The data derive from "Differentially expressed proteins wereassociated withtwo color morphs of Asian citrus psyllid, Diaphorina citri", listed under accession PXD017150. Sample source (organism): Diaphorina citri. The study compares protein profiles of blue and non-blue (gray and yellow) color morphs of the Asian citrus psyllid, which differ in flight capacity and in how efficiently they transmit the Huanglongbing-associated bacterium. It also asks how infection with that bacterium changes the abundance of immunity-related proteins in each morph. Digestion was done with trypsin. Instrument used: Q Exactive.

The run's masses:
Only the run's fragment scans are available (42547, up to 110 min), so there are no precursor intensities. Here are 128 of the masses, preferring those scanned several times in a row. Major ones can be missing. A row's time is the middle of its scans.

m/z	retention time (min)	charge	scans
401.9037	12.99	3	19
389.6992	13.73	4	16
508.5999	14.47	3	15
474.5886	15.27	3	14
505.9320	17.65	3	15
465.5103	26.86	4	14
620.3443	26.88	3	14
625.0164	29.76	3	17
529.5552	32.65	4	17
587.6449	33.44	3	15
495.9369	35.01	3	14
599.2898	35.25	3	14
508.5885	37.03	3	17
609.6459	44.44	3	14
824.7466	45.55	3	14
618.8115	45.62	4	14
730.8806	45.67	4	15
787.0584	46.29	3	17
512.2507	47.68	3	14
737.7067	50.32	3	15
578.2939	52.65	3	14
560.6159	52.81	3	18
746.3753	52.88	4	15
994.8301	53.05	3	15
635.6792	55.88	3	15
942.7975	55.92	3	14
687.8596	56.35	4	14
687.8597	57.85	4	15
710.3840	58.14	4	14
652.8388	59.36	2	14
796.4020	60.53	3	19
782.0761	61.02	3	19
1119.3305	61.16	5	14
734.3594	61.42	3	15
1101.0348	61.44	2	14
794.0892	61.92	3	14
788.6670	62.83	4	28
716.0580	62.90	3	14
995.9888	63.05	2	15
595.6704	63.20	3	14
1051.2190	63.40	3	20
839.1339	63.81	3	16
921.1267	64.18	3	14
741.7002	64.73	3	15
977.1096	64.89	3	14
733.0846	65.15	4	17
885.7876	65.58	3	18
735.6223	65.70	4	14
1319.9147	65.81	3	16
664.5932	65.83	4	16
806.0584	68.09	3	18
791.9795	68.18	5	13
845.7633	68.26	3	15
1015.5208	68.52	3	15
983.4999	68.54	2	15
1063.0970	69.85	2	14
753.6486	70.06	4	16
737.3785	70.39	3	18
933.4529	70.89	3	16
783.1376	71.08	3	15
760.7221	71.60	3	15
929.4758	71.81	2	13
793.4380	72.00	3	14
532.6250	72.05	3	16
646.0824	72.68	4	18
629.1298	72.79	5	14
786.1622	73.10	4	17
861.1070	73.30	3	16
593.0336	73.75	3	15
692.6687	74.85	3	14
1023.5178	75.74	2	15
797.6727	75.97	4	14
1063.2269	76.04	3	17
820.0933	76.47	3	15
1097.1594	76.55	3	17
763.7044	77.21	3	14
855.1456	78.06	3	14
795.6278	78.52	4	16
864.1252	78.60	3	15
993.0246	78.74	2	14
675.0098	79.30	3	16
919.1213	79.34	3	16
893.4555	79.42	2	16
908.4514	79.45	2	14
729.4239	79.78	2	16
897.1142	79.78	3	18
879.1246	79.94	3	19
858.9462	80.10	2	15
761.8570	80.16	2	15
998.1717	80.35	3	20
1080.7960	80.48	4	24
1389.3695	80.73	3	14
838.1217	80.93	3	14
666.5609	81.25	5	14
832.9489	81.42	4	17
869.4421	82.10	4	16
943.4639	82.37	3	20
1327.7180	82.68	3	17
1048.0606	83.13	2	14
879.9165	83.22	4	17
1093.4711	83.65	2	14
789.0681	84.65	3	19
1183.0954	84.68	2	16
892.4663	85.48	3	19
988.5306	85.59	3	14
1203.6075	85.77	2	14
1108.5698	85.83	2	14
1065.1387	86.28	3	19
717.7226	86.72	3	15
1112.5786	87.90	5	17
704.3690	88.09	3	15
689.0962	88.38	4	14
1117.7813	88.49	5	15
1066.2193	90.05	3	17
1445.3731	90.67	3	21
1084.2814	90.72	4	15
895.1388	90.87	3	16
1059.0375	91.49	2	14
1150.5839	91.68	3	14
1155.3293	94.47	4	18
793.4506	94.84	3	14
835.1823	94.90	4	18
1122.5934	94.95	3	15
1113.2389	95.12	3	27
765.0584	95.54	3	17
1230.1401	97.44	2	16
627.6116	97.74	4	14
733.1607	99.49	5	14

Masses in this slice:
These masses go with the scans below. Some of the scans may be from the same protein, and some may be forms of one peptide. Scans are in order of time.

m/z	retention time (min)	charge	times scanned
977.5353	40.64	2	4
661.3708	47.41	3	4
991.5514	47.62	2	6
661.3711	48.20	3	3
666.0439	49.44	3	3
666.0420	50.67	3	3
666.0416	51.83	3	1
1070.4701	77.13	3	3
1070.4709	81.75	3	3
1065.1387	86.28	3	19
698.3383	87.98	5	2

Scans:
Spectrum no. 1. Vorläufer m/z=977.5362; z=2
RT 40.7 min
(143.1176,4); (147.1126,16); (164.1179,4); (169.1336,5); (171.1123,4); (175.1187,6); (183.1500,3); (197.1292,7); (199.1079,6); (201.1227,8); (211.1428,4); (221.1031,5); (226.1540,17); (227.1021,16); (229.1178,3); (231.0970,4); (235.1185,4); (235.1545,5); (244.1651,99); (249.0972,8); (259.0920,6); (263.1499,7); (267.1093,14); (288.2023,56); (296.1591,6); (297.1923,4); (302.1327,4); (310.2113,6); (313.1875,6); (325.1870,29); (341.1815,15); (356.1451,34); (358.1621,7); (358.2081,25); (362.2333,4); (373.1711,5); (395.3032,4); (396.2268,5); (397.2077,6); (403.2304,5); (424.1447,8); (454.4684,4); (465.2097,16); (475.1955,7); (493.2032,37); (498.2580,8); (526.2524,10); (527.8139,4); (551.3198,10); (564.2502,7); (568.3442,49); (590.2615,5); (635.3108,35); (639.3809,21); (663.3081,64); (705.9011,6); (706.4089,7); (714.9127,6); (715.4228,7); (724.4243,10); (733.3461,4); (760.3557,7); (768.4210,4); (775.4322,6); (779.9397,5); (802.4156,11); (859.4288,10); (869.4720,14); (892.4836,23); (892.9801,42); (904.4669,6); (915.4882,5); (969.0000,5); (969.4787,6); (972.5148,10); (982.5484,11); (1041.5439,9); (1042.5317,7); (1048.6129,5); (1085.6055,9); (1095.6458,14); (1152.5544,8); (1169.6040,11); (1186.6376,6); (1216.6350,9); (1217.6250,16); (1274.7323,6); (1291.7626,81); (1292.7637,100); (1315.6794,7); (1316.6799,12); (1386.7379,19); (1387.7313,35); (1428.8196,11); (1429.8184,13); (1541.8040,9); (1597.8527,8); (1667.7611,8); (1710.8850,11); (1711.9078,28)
Fragment matches: 143.1176 (a2+), 147.1126 (y1+), 169.1336 (int PV-CO), 171.1123 (b2+), 183.1500 (int PL-CO), 197.1292 (int PV), 199.1079 (int PE-CO), 211.1428 (int PL), 226.1540 (y2-H2O+), 227.1021 (int PE), 231.0970 (int TE), 235.1185 (int HP), 244.1651 (y2+), 249.0972 (int EH-H2O), 259.0920 (int EE), 267.1093 (int EH), 302.1327 (int TEA), 310.2113 (int PVL), 325.1870 (int PLN), 341.1815 (y3-NH3+), 356.1451 (int PEE), 358.2081 (y3+), 397.2077 (b4+), 493.2032 (int PEEH), 498.2580 (a5+), 526.2524 (b5+), 551.3198 (y5-NH3+), 568.3442 (y5+), 635.3108 (a6+), 639.3809 (y6+), 663.3081 (b6+), 705.9011 (y13-H2O++), 706.4089 (y13-NH3++), 714.9127 (y13++), 760.3557 (b7+), 768.4210 (y7+), 859.4288 (b8+), 869.4720 (y8+), 892.4836 (y16++), 892.9801 (y16++ M+1), 972.5148 (b9+), 982.5484 (y9+), 1085.6055 (b10+), 1095.6458 (y10+), 1186.6376 (b11+), 1274.7323 (y12-NH3+), 1291.7626 (y12+), 1292.7637 (y12+ M+1), 1315.6794 (b12+), 1316.6799 (b12+ M+1), 1386.7379 (b13+), 1428.8196 (y13+), 1429.8184 (y13+ M+1), 1710.8850 (b16+)
First choice: VAPEEHPVLLTEAPLNPK
Posterior probability: 99%
Source protein: a variant or close relative of Actin, muscle isoform X1 (LOC103506086, A0A1S3CVP9)

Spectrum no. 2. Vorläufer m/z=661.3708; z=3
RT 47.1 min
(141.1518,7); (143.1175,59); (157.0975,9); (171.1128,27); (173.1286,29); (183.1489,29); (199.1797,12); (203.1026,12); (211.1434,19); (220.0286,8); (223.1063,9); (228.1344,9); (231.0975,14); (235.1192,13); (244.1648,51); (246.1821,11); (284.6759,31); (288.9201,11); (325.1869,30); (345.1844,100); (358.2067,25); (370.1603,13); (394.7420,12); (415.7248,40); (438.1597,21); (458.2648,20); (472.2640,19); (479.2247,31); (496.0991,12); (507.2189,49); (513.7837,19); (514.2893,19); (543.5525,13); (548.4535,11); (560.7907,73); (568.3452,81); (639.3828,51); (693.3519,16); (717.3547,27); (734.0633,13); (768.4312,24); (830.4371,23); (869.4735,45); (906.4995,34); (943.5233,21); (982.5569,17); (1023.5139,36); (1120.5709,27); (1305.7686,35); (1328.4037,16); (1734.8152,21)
Fragment matches: 143.1175 (a2+), 171.1128 (b2+), 244.1648 (y2+), 284.6759 (y5++), 325.1869 (int PLN), 358.2067 (y3+), 568.3452 (y5+), 639.3828 (y6+), 717.3547 (int PE[Methyl]E[Methyl]HPV), 768.4312 (y7+), 869.4735 (y8+), 906.4995 (y16++), 982.5569 (y9+)
First choice: VAPE[Methyl]E[Methyl]HPVLLTEAPLNPK
Posterior probability: 30%
Source protein: a variant or close relative of Actin, muscle isoform X1 (LOC103506086, A0A1S3CVP9), if the peptide is right

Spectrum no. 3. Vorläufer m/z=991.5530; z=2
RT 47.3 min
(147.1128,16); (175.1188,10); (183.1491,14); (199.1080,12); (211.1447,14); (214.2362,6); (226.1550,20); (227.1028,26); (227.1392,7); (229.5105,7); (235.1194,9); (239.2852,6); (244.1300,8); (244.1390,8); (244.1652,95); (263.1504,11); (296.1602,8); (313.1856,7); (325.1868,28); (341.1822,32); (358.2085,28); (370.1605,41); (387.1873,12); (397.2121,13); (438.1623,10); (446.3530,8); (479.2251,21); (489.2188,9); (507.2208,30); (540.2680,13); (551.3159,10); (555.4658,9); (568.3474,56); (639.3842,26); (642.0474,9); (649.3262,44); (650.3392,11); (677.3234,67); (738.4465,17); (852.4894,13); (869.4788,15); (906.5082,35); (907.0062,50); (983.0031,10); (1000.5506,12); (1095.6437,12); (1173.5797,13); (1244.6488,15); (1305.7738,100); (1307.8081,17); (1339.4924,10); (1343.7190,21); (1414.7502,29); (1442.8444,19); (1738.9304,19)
Fragment matches: 147.1128 (y1+), 183.1491 (int PI-CO), 199.1080 (int PE-CO), 211.1447 (int PI), 226.1550 (y2-H2O+), 227.1028 (int PE), 227.1392 (y2-NH3+), 235.1194 (int HP), 244.1652 (y2+), 325.1868 (int PLN), 341.1822 (y3-NH3+), 358.2085 (y3+), 370.1605 (int PEE[Methyl]), 397.2121 (b4+), 507.2208 (int PEE[Methyl]H), 540.2680 (b5+), 551.3159 (y5-NH3+), 568.3474 (y5+), 639.3842 (y6+), 677.3234 (b6+), 869.4788 (y8+), 906.5082 (y16++), 907.0062 (y16++ M+1), 1000.5506 (b9+), 1095.6437 (y10+), 1305.7738 (y12+), 1343.7190 (b12+), 1414.7502 (b13+), 1442.8444 (y13+), 1738.9304 (b16+)
First choice: VAPEE[Methyl]HPILLTEAPLNPK
Posterior probability: 70%
Also possible: VAPE[Methyl]EHPILLTEAPLNPK [20%]
Same sequence; the site is what is uncertain.
Source protein: Actin, muscle isoform X1 (LOC103506086, A0A1S3CVP9)

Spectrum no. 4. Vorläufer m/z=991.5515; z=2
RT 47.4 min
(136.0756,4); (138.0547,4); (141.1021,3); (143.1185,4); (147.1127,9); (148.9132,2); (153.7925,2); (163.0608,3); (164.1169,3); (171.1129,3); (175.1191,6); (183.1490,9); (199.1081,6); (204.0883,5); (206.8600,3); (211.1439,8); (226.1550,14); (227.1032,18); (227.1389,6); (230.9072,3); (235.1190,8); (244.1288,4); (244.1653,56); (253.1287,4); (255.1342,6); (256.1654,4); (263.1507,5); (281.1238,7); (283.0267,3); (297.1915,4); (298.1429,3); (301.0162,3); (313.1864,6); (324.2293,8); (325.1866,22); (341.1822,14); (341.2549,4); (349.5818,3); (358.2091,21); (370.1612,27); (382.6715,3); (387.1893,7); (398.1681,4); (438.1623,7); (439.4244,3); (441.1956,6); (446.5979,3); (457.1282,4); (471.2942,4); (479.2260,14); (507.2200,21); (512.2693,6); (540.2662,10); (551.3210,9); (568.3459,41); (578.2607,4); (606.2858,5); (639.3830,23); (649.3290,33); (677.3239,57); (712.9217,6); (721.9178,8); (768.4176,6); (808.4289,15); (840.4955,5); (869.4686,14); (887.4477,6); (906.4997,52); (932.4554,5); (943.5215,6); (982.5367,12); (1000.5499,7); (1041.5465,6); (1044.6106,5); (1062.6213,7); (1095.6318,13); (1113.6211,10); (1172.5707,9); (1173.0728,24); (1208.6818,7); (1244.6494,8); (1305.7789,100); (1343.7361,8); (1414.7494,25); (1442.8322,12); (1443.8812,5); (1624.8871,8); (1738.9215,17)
Fragment matches: 143.1185 (a2+), 147.1127 (y1+), 171.1129 (b2+), 183.1490 (int PI-CO), 199.1081 (int PE-CO), 211.1439 (int PI), 226.1550 (y2-H2O+), 227.1032 (int PE), 227.1389 (y2-NH3+), 235.1190 (int HP), 244.1653 (y2+), 253.1287 (int E[Methyl]H-CO), 281.1238 (int E[Methyl]H), 324.2293 (int PIL), 325.1866 (int PLN), 341.1822 (y3-NH3+), 358.2091 (y3+), 370.1612 (int PEE[Methyl]), 441.1956 (int APEE[Methyl]), 471.2942 (y4+), 507.2200 (int PEE[Methyl]H), 512.2693 (a5+), 540.2662 (b5+), 551.3210 (y5-NH3+), 568.3459 (y5+), 639.3830 (y6+), 649.3290 (a6+), 677.3239 (b6+), 712.9217 (y13-H2O++), 721.9178 (y13++), 768.4176 (y7+), 869.4686 (y8+), 887.4477 (b8+), 906.4997 (y16++), 982.5367 (precursor-H2O++), 1000.5499 (b9+), 1095.6318 (y10+), 1113.6211 (b10+), 1305.7789 (y12+), 1343.7361 (b12+), 1414.7494 (b13+), 1442.8322 (y13+), 1624.8871 (b15+), 1738.9215 (b16+)
First choice: VAPEE[Methyl]HPILLTEAPLNPK
Posterior probability: 45%
Also possible: VAPE[Methyl]EHPILLTEAPLNPK [45%]
Same sequence; the site is what is uncertain.
Source protein: Actin, muscle isoform X1 (LOC103506086, A0A1S3CVP9)

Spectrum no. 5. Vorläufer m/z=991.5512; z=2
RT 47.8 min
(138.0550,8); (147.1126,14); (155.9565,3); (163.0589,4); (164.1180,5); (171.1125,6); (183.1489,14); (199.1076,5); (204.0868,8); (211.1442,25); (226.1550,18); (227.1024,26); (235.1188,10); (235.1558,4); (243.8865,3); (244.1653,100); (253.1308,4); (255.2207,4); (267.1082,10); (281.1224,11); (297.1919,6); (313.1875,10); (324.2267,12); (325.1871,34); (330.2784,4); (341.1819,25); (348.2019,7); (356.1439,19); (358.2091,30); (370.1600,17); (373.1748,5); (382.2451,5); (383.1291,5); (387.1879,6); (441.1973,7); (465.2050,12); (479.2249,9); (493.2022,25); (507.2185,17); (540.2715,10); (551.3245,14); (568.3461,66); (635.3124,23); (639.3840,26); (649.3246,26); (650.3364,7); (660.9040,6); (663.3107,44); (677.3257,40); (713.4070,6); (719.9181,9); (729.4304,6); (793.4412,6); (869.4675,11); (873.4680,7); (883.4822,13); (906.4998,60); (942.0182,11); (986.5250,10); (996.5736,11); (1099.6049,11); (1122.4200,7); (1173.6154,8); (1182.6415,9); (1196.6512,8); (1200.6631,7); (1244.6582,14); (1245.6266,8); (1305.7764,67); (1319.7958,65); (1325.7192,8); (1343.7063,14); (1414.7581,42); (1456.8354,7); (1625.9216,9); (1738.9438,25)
Against scan 1, this peptide measures about 28.03 Da heavier. The peaks in common include that scan's b2+, y1+, y2+, y3+, y5+ and y6+. Moved by the same mass, divided by the ion's charge: that scan's b12+ to 1343.7063, b13+ to 1414.7581, b16+ to 1738.9438, y16++ to 906.4998.
Fragment matches: 147.1126 (y1+), 171.1125 (b2+), 183.1489 (int PL-CO), 199.1076 (int PE-CO), 211.1442 (int PL), 226.1550 (y2-H2O+), 227.1024 (int PE), 235.1188 (int HP), 244.1653 (y2+), 253.1308 (int E[Methyl]H-CO), 281.1224 (int E[Methyl]H), 325.1871 (int PLN), 341.1819 (y3-NH3+), 358.2091 (y3+), 370.1600 (int PEE[Methyl]), 441.1973 (int APEE[Methyl]), 507.2185 (int PEE[Methyl]H), 540.2715 (b5+), 551.3245 (y5-NH3+), 568.3461 (y5+), 639.3840 (y6+), 677.3257 (b6+), 713.4070 (y13-NH3++), 883.4822 (y8+), 906.4998 (y16++), 942.0182 (y17++), 986.5250 (b9+), 996.5736 (y9+), 1099.6049 (b10+), 1182.6415 (b11-H2O+), 1200.6631 (b11+), 1305.7764 (y12+), 1325.7192 (b12-H2O+), 1343.7063 (b12+), 1414.7581 (b13+), 1738.9438 (b16+)
First choice: VAPEE[Methyl]HPVLLTE[Methyl]APLNPK
Posterior probability: 60%
Also possible: VAPE[Methyl]EHPVLLTE[Methyl]APLNPK [25%]
Same sequence; the site is what is uncertain.
Source protein: a variant or close relative of Actin, muscle isoform X1 (LOC103506086, A0A1S3CVP9)

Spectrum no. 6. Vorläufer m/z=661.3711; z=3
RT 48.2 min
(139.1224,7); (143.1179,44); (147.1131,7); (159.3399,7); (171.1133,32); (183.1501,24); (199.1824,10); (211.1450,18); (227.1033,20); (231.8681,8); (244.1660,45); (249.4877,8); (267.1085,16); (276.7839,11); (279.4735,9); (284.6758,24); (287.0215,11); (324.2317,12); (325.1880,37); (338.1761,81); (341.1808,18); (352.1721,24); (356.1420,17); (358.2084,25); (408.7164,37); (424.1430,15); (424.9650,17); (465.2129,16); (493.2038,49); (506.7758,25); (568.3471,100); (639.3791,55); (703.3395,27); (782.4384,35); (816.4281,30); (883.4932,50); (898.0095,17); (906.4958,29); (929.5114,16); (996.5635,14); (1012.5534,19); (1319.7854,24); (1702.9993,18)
Fragment matches: 143.1179 (a2+), 147.1131 (y1+), 171.1133 (b2+), 183.1501 (int PI-CO), 211.1450 (int PI), 227.1033 (int PE), 244.1660 (y2+), 267.1085 (int EH), 284.6758 (y5++), 325.1880 (int PLN), 341.1808 (y3-NH3+), 356.1420 (int PEE), 358.2084 (y3+), 493.2038 (int PEEH), 568.3471 (y5+), 639.3791 (y6+), 703.3395 (int PEEHPI), 782.4384 (y7+), 883.4932 (y8+), 906.4958 (y16++), 996.5635 (y9+), 1319.7854 (y12+)
First choice: VAPEEHPILLTE[Methyl]APLNPK
Posterior probability: 90%
Source protein: Actin, muscle isoform X1 (LOC103506086, A0A1S3CVP9)

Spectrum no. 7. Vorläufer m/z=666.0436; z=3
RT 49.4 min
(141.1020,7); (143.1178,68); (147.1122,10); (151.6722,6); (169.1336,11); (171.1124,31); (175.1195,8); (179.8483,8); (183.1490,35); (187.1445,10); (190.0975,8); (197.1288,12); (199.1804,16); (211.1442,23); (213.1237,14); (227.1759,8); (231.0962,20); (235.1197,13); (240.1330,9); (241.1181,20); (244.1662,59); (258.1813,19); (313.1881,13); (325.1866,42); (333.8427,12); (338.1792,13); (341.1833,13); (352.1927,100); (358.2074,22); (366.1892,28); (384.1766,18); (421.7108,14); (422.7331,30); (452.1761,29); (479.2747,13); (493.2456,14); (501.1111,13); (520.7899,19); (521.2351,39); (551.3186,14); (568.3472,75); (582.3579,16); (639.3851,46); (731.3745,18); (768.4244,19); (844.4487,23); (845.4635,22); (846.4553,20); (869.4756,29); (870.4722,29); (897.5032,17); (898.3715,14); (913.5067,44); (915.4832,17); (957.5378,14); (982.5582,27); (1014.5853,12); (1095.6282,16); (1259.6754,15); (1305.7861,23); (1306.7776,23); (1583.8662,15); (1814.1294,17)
Against scan 6, this peptide measures about 14.02 Da heavier. Recurring here: scan 6's b2+, y1+, y2+, y3+, y5+ and y6+. Shifted by that mass, divided by the ion's charge: that scan's y16++ to 913.5067.
Fragment matches: 143.1178 (a2+), 147.1122 (y1+), 171.1124 (b2+), 244.1662 (y2+), 325.1866 (int PLN), 341.1833 (y3-NH3+), 358.2074 (y3+), 384.1766 (int PE[Methyl]E[Methyl]), 521.2351 (int PE[Methyl]E[Methyl]H), 551.3186 (y5-NH3+), 568.3472 (y5+), 639.3851 (y6+), 731.3745 (int PE[Methyl]E[Methyl]HPI), 768.4244 (y7+), 869.4756 (y8+), 870.4722 (y8+ M+1), 913.5067 (y16++), 982.5582 (y9+), 1095.6282 (y10+), 1305.7861 (y12+)
First choice: VAPE[Methyl]E[Methyl]HPILLTEAPLNPK
Posterior probability: 85%
Source protein: Actin, muscle isoform X1 (LOC103506086, A0A1S3CVP9)

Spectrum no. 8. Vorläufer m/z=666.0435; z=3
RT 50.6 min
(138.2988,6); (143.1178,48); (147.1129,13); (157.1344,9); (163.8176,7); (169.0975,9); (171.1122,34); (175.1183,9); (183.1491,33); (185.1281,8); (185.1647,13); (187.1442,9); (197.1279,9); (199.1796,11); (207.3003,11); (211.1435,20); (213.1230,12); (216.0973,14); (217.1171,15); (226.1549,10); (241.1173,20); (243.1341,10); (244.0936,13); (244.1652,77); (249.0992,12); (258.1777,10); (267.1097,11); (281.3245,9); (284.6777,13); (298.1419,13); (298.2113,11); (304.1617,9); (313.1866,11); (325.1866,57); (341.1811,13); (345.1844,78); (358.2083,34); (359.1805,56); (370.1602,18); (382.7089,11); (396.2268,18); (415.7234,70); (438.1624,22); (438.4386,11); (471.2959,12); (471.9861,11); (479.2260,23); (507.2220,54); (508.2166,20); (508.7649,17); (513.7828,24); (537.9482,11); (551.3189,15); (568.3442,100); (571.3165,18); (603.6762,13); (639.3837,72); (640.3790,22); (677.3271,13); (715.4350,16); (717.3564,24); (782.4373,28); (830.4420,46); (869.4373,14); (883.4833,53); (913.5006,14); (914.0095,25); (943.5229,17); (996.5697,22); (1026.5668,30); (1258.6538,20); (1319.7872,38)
Fragment matches: 143.1178 (a2+), 147.1129 (y1+), 171.1122 (b2+), 226.1549 (y2-H2O+), 244.1652 (y2+), 284.6777 (y5++), 325.1866 (int PLN), 341.1811 (y3-NH3+), 358.2083 (y3+), 370.1602 (int PE[Methyl]E), 396.2268 (int APLN), 471.2959 (y4+), 507.2220 (int PE[Methyl]EH), 551.3189 (y5-NH3+), 568.3442 (y5+), 639.3837 (y6+), 677.3271 (b6+), 717.3564 (int PE[Methyl]EHPI), 782.4373 (y7+), 869.4373 (b8-H2O+), 883.4833 (y8+), 913.5006 (y16++), 914.0095 (y16++ M+1), 996.5697 (y9+), 1319.7872 (y12+)
First choice: VAPE[Methyl]EHPILLTE[Methyl]APLNPK
Posterior probability: 45%
Also possible: VAPEE[Methyl]HPILLTE[Methyl]APLNPK [45%]
Same sequence; the site is what is uncertain.
Source protein: Actin, muscle isoform X1 (LOC103506086, A0A1S3CVP9)

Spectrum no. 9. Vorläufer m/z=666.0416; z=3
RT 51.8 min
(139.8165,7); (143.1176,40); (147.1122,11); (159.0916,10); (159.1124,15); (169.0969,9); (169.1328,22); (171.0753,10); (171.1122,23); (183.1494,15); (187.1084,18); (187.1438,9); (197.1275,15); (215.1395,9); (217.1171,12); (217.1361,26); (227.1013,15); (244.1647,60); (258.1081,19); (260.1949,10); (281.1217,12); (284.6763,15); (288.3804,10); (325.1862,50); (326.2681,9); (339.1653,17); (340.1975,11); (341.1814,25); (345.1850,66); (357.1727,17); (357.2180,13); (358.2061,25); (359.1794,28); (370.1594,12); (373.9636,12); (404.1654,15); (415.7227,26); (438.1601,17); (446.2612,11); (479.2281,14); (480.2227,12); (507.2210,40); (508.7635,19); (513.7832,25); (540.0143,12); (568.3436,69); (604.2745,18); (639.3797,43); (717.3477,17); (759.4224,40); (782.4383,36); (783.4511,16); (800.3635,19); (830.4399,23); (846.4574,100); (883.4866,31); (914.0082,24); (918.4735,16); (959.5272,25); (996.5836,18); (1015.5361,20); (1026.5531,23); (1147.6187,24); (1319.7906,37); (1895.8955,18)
Fragment matches: 143.1176 (a2+), 147.1122 (y1+), 171.1122 (b2+), 244.1647 (y2+), 284.6763 (y5++), 325.1862 (int PLN), 339.1653 (b6++), 340.1975 (y3-H2O+), 341.1814 (y3-NH3+), 358.2061 (y3+), 370.1594 (int PE[Methyl]E), 507.2210 (int PE[Methyl]EH), 568.3436 (y5+), 604.2745 (int PE[Methyl]EHP), 639.3797 (y6+), 782.4383 (y7+), 883.4866 (y8+), 1319.7906 (y12+)
First choice: VAPE[Methyl]EHPILLTE[Methyl]APLNPK
Posterior probability: 45%
Also possible: VAPEE[Methyl]HPILLTE[Methyl]APLNPK [45%]
Same sequence; the site is what is uncertain.
Source protein: Actin, muscle isoform X1 (LOC103506086, A0A1S3CVP9)

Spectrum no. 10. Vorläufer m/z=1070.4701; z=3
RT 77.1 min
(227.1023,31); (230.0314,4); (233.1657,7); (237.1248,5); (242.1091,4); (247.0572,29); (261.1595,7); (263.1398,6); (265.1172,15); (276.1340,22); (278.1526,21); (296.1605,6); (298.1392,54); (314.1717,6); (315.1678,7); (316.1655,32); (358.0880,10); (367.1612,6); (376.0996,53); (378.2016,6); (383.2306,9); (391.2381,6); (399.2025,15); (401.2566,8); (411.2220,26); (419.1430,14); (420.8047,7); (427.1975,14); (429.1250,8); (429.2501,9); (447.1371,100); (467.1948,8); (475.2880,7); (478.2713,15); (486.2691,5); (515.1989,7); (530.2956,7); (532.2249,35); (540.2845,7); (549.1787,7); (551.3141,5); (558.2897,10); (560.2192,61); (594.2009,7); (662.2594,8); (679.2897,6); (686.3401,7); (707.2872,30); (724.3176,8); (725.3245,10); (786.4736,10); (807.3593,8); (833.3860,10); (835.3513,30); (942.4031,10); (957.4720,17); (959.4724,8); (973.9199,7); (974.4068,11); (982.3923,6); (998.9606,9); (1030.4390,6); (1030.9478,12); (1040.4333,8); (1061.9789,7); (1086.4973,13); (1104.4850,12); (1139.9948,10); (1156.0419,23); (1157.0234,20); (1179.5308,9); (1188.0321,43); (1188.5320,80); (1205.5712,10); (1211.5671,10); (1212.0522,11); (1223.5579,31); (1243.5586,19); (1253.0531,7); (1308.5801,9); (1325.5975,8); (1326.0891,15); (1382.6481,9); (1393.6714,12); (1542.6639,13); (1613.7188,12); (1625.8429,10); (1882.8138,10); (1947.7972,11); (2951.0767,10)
Fragment matches: 227.1023 (int PE), 233.1657 (int LF-CO), 237.1248 (int TY-CO), 247.0572 (b2+), 261.1595 (int LF), 265.1172 (int TY), 276.1340 (int FQ), 278.1526 (y2+), 296.1605 (int EAL-H2O), 298.1392 (int PEA), 314.1717 (int EAL), 315.1678 (int NSI), 316.1655 (int PAF), 358.0880 (b3-H2O+), 376.0996 (b3+), 391.2381 (y3+), 411.2220 (int PEAL), 419.1430 (a4+), 429.1250 (b4-H2O+), 429.2501 (int PAFL), 447.1371 (b4+), 478.2713 (y4+), 486.2691 (int LFQP), 532.2249 (a5+), 558.2897 (int PEALF), 560.2192 (b5+), 679.2897 (a6+), 707.2872 (b6+), 807.3593 (y14++), 835.3513 (b7+), 957.4720 (y8+), 973.9199 (y17++), 1030.4390 (y18++), 1030.9478 (y18++ M+1), 1086.4973 (y9+), 1179.5308 (y21-NH3++), 1188.0321 (y21++), 1188.5320 (y21++ M+1), 1205.5712 (y10-H2O+), 1223.5579 (y10+), 1243.5586 (y22-NH3++), 1325.5975 (y23++), 1326.0891 (y23++ M+1), 1393.6714 (y12+), 1542.6639 (y13+), 1613.7188 (y14+), 1882.8138 (y17-CH4SO+)
First choice: C[Methylthio]PEALFQPAFLGM[Oxidation]EAC[Methylthio]GIHETTYNSIMK
Posterior probability: 99%
Source protein: a variant or close relative of Actin, muscle isoform X1 (LOC103506086, A0A1S3CVP9)

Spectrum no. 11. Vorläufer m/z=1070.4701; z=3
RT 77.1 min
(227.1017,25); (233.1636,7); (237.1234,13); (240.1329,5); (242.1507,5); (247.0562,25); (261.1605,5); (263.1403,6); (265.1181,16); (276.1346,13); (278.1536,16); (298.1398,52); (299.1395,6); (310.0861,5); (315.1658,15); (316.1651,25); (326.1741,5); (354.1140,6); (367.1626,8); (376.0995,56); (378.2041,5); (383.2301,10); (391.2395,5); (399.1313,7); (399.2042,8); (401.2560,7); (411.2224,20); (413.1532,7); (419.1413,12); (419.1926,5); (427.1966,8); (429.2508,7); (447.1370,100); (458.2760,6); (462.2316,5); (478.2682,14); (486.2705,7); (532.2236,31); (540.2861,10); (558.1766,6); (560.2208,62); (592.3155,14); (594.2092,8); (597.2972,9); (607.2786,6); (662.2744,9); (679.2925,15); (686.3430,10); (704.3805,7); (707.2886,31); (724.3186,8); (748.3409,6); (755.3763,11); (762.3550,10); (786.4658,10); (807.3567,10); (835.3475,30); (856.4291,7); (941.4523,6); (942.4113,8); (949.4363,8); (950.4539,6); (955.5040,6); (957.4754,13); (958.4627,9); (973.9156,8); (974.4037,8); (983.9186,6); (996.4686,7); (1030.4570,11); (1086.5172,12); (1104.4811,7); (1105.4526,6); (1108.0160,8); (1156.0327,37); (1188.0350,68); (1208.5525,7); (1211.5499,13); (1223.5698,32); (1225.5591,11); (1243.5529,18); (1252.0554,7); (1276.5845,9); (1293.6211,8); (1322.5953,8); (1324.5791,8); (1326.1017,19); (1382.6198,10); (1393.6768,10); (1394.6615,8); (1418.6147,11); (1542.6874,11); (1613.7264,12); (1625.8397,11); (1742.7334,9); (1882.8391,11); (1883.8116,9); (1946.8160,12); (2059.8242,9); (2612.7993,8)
The same precursor as scan 10 and at about the same time. Recurring here: that scan's y10+, y12+, y13+, y14+, y14++, y17++, y18++ and y21++.
Fragment matches: 227.1017 (int PE), 233.1636 (int LF-CO), 237.1234 (int TY-CO), 247.0562 (b2+), 261.1605 (int LF), 265.1181 (int TY), 276.1346 (int FQ), 278.1536 (y2+), 298.1398 (int PEA), 315.1658 (int NSI), 316.1651 (int PAF), 376.0995 (b3+), 391.2395 (y3+), 411.2224 (int PEAL), 419.1413 (a4+), 429.2508 (int PAFL), 447.1370 (b4+), 478.2682 (y4+), 486.2705 (int LFQP), 532.2236 (a5+), 560.2208 (b5+), 592.3155 (y5+), 679.2925 (a6+), 707.2886 (b6+), 755.3763 (y6+), 807.3567 (y14++), 835.3475 (b7+), 856.4291 (y7+), 957.4754 (y8+), 973.9156 (y17++), 1030.4570 (y18++), 1086.5172 (y9+), 1156.0327 (y21-CH4SO++), 1188.0350 (y21++), 1223.5698 (y10+), 1243.5529 (y22-NH3++), 1252.0554 (y22++), 1393.6768 (y12+), 1542.6874 (y13+), 1613.7264 (y14+), 1742.7334 (y15+), 1946.8160 (y17+)
First choice: C[Methylthio]PEALFQPAFLGM[Oxidation]EAC[Methylthio]GIHETTYNSIMK
Posterior probability: 99%
Source protein: a variant or close relative of Actin, muscle isoform X1 (LOC103506086, A0A1S3CVP9)

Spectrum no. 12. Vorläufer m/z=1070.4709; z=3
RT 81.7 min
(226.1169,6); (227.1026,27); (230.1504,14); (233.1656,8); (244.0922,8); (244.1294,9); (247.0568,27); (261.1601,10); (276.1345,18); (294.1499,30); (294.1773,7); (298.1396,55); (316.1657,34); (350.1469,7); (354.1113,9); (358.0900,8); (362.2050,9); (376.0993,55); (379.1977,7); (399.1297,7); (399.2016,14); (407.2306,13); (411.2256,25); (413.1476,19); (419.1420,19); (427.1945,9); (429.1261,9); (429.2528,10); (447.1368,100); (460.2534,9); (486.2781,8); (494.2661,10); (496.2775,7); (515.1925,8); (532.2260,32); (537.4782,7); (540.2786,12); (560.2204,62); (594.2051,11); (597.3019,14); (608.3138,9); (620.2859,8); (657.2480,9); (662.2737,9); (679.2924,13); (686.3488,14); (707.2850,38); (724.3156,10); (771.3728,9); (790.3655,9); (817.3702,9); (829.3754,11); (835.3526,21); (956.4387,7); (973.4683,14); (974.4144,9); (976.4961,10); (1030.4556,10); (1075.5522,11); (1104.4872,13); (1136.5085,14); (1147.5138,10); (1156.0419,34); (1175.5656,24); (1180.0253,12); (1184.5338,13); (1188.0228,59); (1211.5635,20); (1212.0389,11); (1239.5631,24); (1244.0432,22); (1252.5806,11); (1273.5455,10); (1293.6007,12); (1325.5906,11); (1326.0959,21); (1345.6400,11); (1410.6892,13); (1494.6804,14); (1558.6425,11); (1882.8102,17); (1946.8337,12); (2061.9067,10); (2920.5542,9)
The same precursor as scan 10, but 5 min later. A modification may sit on another residue here, which would move the fragments between the two sites. The peaks in common include scan 10's b3+, b4+, b5+, b6+, b7+, y18++, y21++ and y23++.
Fragment matches: 230.1504 (y2-CH4SO+), 247.0568 (b2+), 294.1499 (y2+), 298.1396 (int PEA), 316.1657 (int PAF), 358.0900 (b3-H2O+), 376.0993 (b3+), 407.2306 (y3+), 411.2256 (int PEAL), 419.1420 (a4+), 429.1261 (b4-H2O+), 429.2528 (int PAFL), 447.1368 (b4+), 460.2534 (int ALFQ), 494.2661 (y4+), 532.2260 (a5+), 560.2204 (b5+), 608.3138 (y5+), 620.2859 (y10++), 679.2924 (a6+), 686.3488 (int PEALFQ), 707.2850 (b6+), 771.3728 (y6+), 835.3526 (b7+), 956.4387 (y8-NH3+), 973.4683 (y8+), 1030.4556 (y18++), 1175.5656 (y10-CH4SO+), 1188.0228 (y21++), 1239.5631 (y10+), 1293.6007 (y23-CH4SO++), 1325.5906 (y23++), 1326.0959 (y23++ M+1), 1494.6804 (y13-CH4SO+), 1558.6425 (y13+), 1882.8102 (y17-CH4SO+), 1946.8337 (y17+)
First choice: C[Methylthio]PEALFQPAFLGMEAC[Methylthio]GIHETTYNSIM[Oxidation]K
Posterior probability: 99%
Source protein: a variant or close relative of Actin, muscle isoform X1 (LOC103506086, A0A1S3CVP9)

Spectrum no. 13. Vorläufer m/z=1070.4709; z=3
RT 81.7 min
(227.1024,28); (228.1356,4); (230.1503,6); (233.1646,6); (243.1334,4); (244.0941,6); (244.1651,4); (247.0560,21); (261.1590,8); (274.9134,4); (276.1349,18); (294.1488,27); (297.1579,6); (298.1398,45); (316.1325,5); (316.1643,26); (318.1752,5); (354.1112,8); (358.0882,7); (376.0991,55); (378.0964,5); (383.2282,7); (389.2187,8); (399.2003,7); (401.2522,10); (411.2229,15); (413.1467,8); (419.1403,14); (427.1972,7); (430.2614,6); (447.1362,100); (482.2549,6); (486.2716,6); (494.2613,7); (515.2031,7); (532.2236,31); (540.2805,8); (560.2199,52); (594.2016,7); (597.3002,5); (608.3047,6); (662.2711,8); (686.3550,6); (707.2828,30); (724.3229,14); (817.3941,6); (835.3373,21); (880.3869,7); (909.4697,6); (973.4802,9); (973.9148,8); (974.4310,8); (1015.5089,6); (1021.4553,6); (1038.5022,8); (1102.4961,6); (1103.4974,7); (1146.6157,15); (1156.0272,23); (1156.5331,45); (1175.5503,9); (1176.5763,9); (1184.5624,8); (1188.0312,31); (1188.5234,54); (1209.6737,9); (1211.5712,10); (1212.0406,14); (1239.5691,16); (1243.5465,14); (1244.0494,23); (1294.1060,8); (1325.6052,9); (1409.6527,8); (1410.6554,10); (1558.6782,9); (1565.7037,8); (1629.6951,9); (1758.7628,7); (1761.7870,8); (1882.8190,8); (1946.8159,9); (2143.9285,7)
The same precursor as scan 12 and at about the same time. The peaks in common include that scan's y2+, y4+, y5+, y8+, y10+, y17+, y21++ and y23++.
Fragment matches: 227.1024 (int PE), 230.1503 (y2-CH4SO+), 233.1646 (int LF-CO), 247.0560 (b2+), 261.1590 (int LF), 276.1349 (y2-H2O+), 294.1488 (y2+), 297.1579 (int QPA), 298.1398 (int PEA), 316.1643 (int PAF), 358.0882 (b3-H2O+), 376.0991 (b3+), 389.2187 (y3-H2O+), 411.2229 (int PEAL), 419.1403 (a4+), 447.1362 (b4+), 486.2716 (int LFQP), 494.2613 (y4+), 532.2236 (a5+), 560.2199 (b5+), 608.3047 (y5+), 686.3550 (int PEALFQ), 707.2828 (b6+), 835.3373 (b7+), 909.4697 (y8-CH4SO+), 973.4802 (y8+), 973.9148 (y17++), 1021.4553 (y18-H2O++), 1038.5022 (y9-CH4SO+), 1102.4961 (y9+), 1103.4974 (y9+ M+1), 1156.0272 (y21-CH4SO++), 1156.5331 (y21-CH4SO++ M+1), 1188.0312 (y21++), 1188.5234 (y21++ M+1), 1239.5691 (y10+), 1243.5465 (y22-NH3++), 1244.0494 (y22-NH3++ M+1), 1325.6052 (y23++), 1409.6527 (y12+), 1410.6554 (y12+ M+1), 1558.6782 (y13+), 1565.7037 (y14-CH4SO+), 1629.6951 (y14+), 1758.7628 (y15+), 1882.8190 (y17-CH4SO+), 1946.8159 (y17+)
First choice: C[Methylthio]PEALFQPAFLGMEAC[Methylthio]GIHETTYNSIM[Oxidation]K
Posterior probability: 99%
Source protein: a variant or close relative of Actin, muscle isoform X1 (LOC103506086, A0A1S3CVP9)

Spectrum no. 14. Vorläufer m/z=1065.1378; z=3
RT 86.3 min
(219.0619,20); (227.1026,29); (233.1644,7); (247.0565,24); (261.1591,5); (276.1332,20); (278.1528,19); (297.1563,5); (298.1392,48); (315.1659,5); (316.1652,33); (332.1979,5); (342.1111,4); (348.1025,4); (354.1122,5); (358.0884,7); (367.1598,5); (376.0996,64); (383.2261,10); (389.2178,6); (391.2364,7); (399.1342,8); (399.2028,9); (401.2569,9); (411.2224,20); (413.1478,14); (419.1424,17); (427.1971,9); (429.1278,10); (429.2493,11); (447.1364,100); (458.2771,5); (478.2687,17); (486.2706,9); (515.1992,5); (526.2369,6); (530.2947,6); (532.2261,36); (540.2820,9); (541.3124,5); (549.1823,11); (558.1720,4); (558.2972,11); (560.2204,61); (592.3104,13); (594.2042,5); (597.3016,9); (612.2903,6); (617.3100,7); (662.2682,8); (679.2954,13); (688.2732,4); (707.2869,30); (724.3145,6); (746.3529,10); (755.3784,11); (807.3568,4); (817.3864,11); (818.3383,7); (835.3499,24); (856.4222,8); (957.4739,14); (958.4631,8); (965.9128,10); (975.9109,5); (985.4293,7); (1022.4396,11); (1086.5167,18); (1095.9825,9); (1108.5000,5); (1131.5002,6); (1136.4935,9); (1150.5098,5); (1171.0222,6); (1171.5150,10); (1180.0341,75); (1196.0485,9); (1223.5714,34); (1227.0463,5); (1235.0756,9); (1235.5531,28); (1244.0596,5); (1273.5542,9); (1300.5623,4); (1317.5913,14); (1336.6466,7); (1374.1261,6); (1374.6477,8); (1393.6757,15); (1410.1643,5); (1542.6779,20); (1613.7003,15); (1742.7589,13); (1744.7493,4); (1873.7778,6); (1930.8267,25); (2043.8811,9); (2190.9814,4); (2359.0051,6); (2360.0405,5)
Compared with scan 10, this peptide measures about 16.00 Da lighter. The peaks in common include scan 10's y4+, y8+, y9+, y10+, y12+, y13+, y14+ and y14++. Moved by the same mass, divided by the ion's charge: scan 10's y17++ to 965.9128, y18++ to 1022.4396, y21++ to 1180.0341, y23++ to 1317.5913.
Fragment matches: 219.0619 (a2+), 227.1026 (int PE), 233.1644 (int LF-CO), 247.0565 (b2+), 261.1591 (int LF), 276.1332 (int FQ), 278.1528 (y2+), 297.1563 (int QPA), 298.1392 (int PEA), 315.1659 (int NSI), 316.1652 (int PAF), 332.1979 (int ALF), 348.1025 (a3+), 358.0884 (b3-H2O+), 376.0996 (b3+), 389.2178 (int LFQ), 391.2364 (y3+), 411.2224 (int PEAL), 419.1424 (a4+), 429.1278 (b4-H2O+), 429.2493 (int PAFL), 447.1364 (b4+), 478.2687 (y4+), 486.2706 (int LFQP), 532.2261 (a5+), 560.2204 (b5+), 592.3104 (y5+), 612.2903 (y10++), 617.3100 (int PAFLGM), 679.2954 (a6+), 707.2869 (b6+), 755.3784 (y6+), 807.3568 (y14++), 835.3499 (b7+), 856.4222 (y7+), 957.4739 (y8+), 965.9128 (y17++), 985.4293 (b9-H2O+), 1022.4396 (y18++), 1086.5167 (y9+), 1095.9825 (y19++), 1131.5002 (y20++), 1150.5098 (b10+), 1171.0222 (y21-H2O++), 1171.5150 (y21-NH3++), 1180.0341 (y21++), 1223.5714 (y10+), 1235.0756 (y22-H2O++), 1235.5531 (y22-NH3++), 1244.0596 (y22++), 1317.5913 (y23++), 1336.6466 (y11+), 1374.1261 (y24++), 1393.6757 (y12+), 1542.6779 (y13+), 1613.7003 (y14+), 1742.7589 (y15+), 1873.7778 (y16+), 1930.8267 (y17+), 2043.8811 (y18+), 2190.9814 (y19+)
First choice: C[Methylthio]PEALFQPAFLGMEAC[Methylthio]GIHETTYNSIMK
Posterior probability: 99%
Source protein: a variant or close relative of Actin, muscle isoform X1 (LOC103506086, A0A1S3CVP9)

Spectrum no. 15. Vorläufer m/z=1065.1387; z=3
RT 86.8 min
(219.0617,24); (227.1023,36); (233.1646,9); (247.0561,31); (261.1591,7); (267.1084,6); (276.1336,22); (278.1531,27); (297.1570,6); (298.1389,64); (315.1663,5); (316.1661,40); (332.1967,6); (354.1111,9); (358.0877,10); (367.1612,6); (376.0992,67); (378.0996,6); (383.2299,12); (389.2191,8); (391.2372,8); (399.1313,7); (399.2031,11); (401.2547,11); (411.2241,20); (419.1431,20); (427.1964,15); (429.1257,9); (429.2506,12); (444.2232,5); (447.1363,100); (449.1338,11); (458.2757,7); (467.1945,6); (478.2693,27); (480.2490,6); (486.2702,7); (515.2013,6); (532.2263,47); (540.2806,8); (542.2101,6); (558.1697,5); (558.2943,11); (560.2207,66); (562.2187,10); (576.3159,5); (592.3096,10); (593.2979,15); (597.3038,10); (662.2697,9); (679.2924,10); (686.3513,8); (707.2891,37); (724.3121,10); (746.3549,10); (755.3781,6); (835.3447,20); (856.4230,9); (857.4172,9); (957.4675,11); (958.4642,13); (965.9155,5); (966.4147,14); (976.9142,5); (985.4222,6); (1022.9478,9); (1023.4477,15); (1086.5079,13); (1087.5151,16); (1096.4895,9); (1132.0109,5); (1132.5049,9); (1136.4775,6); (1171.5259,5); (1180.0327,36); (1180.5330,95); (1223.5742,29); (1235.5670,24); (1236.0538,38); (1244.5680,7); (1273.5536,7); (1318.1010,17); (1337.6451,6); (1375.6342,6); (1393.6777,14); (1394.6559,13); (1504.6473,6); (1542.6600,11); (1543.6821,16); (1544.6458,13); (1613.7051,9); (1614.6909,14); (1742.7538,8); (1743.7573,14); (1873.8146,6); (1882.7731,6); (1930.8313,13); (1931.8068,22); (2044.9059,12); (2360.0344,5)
Same precursor as scan 14. The peaks in common include scan 14's y12+, y13+, y14+, y15+, y16+, y17+, y17++ and y21++.
Fragment matches: 219.0617 (a2+), 227.1023 (int PE), 233.1646 (int LF-CO), 247.0561 (b2+), 261.1591 (int LF), 267.1084 (int HE), 276.1336 (int FQ), 278.1531 (y2+), 297.1570 (int QPA), 298.1389 (int PEA), 315.1663 (int NSI), 316.1661 (int PAF), 332.1967 (int ALF), 358.0877 (b3-H2O+), 376.0992 (b3+), 389.2191 (int LFQ), 391.2372 (y3+), 411.2241 (int PEAL), 419.1431 (a4+), 429.1257 (b4-H2O+), 429.2506 (int PAFL), 444.2232 (int FQPA), 447.1363 (b4+), 478.2693 (y4+), 486.2702 (int LFQP), 532.2263 (a5+), 542.2101 (b5-H2O+), 558.2943 (int PEALF), 560.2207 (b5+), 592.3096 (y5+), 679.2924 (a6+), 686.3513 (int PEALFQ), 707.2891 (b6+), 755.3781 (y6+), 835.3447 (b7+), 856.4230 (y7+), 957.4675 (y8+), 965.9155 (y17++), 985.4222 (b9-H2O+), 1086.5079 (y9+), 1087.5151 (y9+ M+1), 1132.5049 (b10-H2O+), 1171.5259 (y21-NH3++), 1180.0327 (y21++), 1180.5330 (y21++ M+1), 1223.5742 (y10+), 1393.6777 (y12+), 1542.6600 (y13+), 1613.7051 (y14+), 1742.7538 (y15+), 1743.7573 (y15+ M+1), 1873.8146 (y16+), 1930.8313 (y17+)
First choice: C[Methylthio]PEALFQPAFLGMEAC[Methylthio]GIHETTYNSIMK
Posterior probability: 99%
Source protein: a variant or close relative of Actin, muscle isoform X1 (LOC103506086, A0A1S3CVP9)

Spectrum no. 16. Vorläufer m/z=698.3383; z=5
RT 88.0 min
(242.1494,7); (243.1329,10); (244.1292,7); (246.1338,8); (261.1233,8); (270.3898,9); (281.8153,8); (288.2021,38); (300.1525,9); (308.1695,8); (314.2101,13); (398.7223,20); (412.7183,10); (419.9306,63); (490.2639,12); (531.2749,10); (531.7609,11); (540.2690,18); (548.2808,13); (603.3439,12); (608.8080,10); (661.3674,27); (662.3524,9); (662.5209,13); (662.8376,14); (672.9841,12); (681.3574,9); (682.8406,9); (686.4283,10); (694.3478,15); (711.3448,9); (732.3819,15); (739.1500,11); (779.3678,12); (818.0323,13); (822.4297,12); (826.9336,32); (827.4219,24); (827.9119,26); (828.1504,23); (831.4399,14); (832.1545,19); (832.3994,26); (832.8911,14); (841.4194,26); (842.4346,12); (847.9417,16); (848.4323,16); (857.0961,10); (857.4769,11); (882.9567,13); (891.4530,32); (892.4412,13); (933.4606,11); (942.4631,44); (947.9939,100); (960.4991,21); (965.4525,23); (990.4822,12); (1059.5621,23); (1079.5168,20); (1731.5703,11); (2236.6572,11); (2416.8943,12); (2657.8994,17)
Fragment matches: -
First choice: unidentified

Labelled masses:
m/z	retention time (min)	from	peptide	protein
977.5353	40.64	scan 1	VAPEEHPVLLTEAPLNPK	a variant or close relative of Actin, muscle isoform X1 (A0A1S3CVP9)
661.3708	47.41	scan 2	VAPE[Methyl]E[Methyl]HPVLLTEAPLNPK (only a guess)	a variant or close relative of Actin, muscle isoform X1 (A0A1S3CVP9), if the peptide is right
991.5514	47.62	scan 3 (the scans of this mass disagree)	VAPEE[Methyl]HPILLTEAPLNPK (site uncertain)	Actin, muscle isoform X1 (A0A1S3CVP9)
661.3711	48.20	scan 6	VAPEEHPILLTE[Methyl]APLNPK	Actin, muscle isoform X1 (A0A1S3CVP9)
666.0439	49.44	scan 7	VAPE[Methyl]E[Methyl]HPILLTEAPLNPK	Actin, muscle isoform X1 (A0A1S3CVP9)
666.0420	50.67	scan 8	VAPE[Methyl]EHPILLTE[Methyl]APLNPK (site uncertain)	Actin, muscle isoform X1 (A0A1S3CVP9)
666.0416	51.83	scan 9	VAPE[Methyl]EHPILLTE[Methyl]APLNPK (site uncertain)	Actin, muscle isoform X1 (A0A1S3CVP9)
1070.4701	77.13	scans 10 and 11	C[Methylthio]PEALFQPAFLGM[Oxidation]EAC[Methylthio]GIHETTYNSIMK	a variant or close relative of Actin, muscle isoform X1 (A0A1S3CVP9)
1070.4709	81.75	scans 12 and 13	C[Methylthio]PEALFQPAFLGMEAC[Methylthio]GIHETTYNSIM[Oxidation]K	a variant or close relative of Actin, muscle isoform X1 (A0A1S3CVP9)
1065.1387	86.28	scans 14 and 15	C[Methylthio]PEALFQPAFLGMEAC[Methylthio]GIHETTYNSIMK	a variant or close relative of Actin, muscle isoform X1 (A0A1S3CVP9)
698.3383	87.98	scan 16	unknown	-

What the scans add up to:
- Scans 1, 3, 4, 5, 6, 7, 8, 9, 10, 11, 12, 13, 14 and 15: 3 peptides of Actin, muscle isoform X1 (LOC103506086, A0A1S3CVP9) or of its close relatives. Scan 2 may belong here too.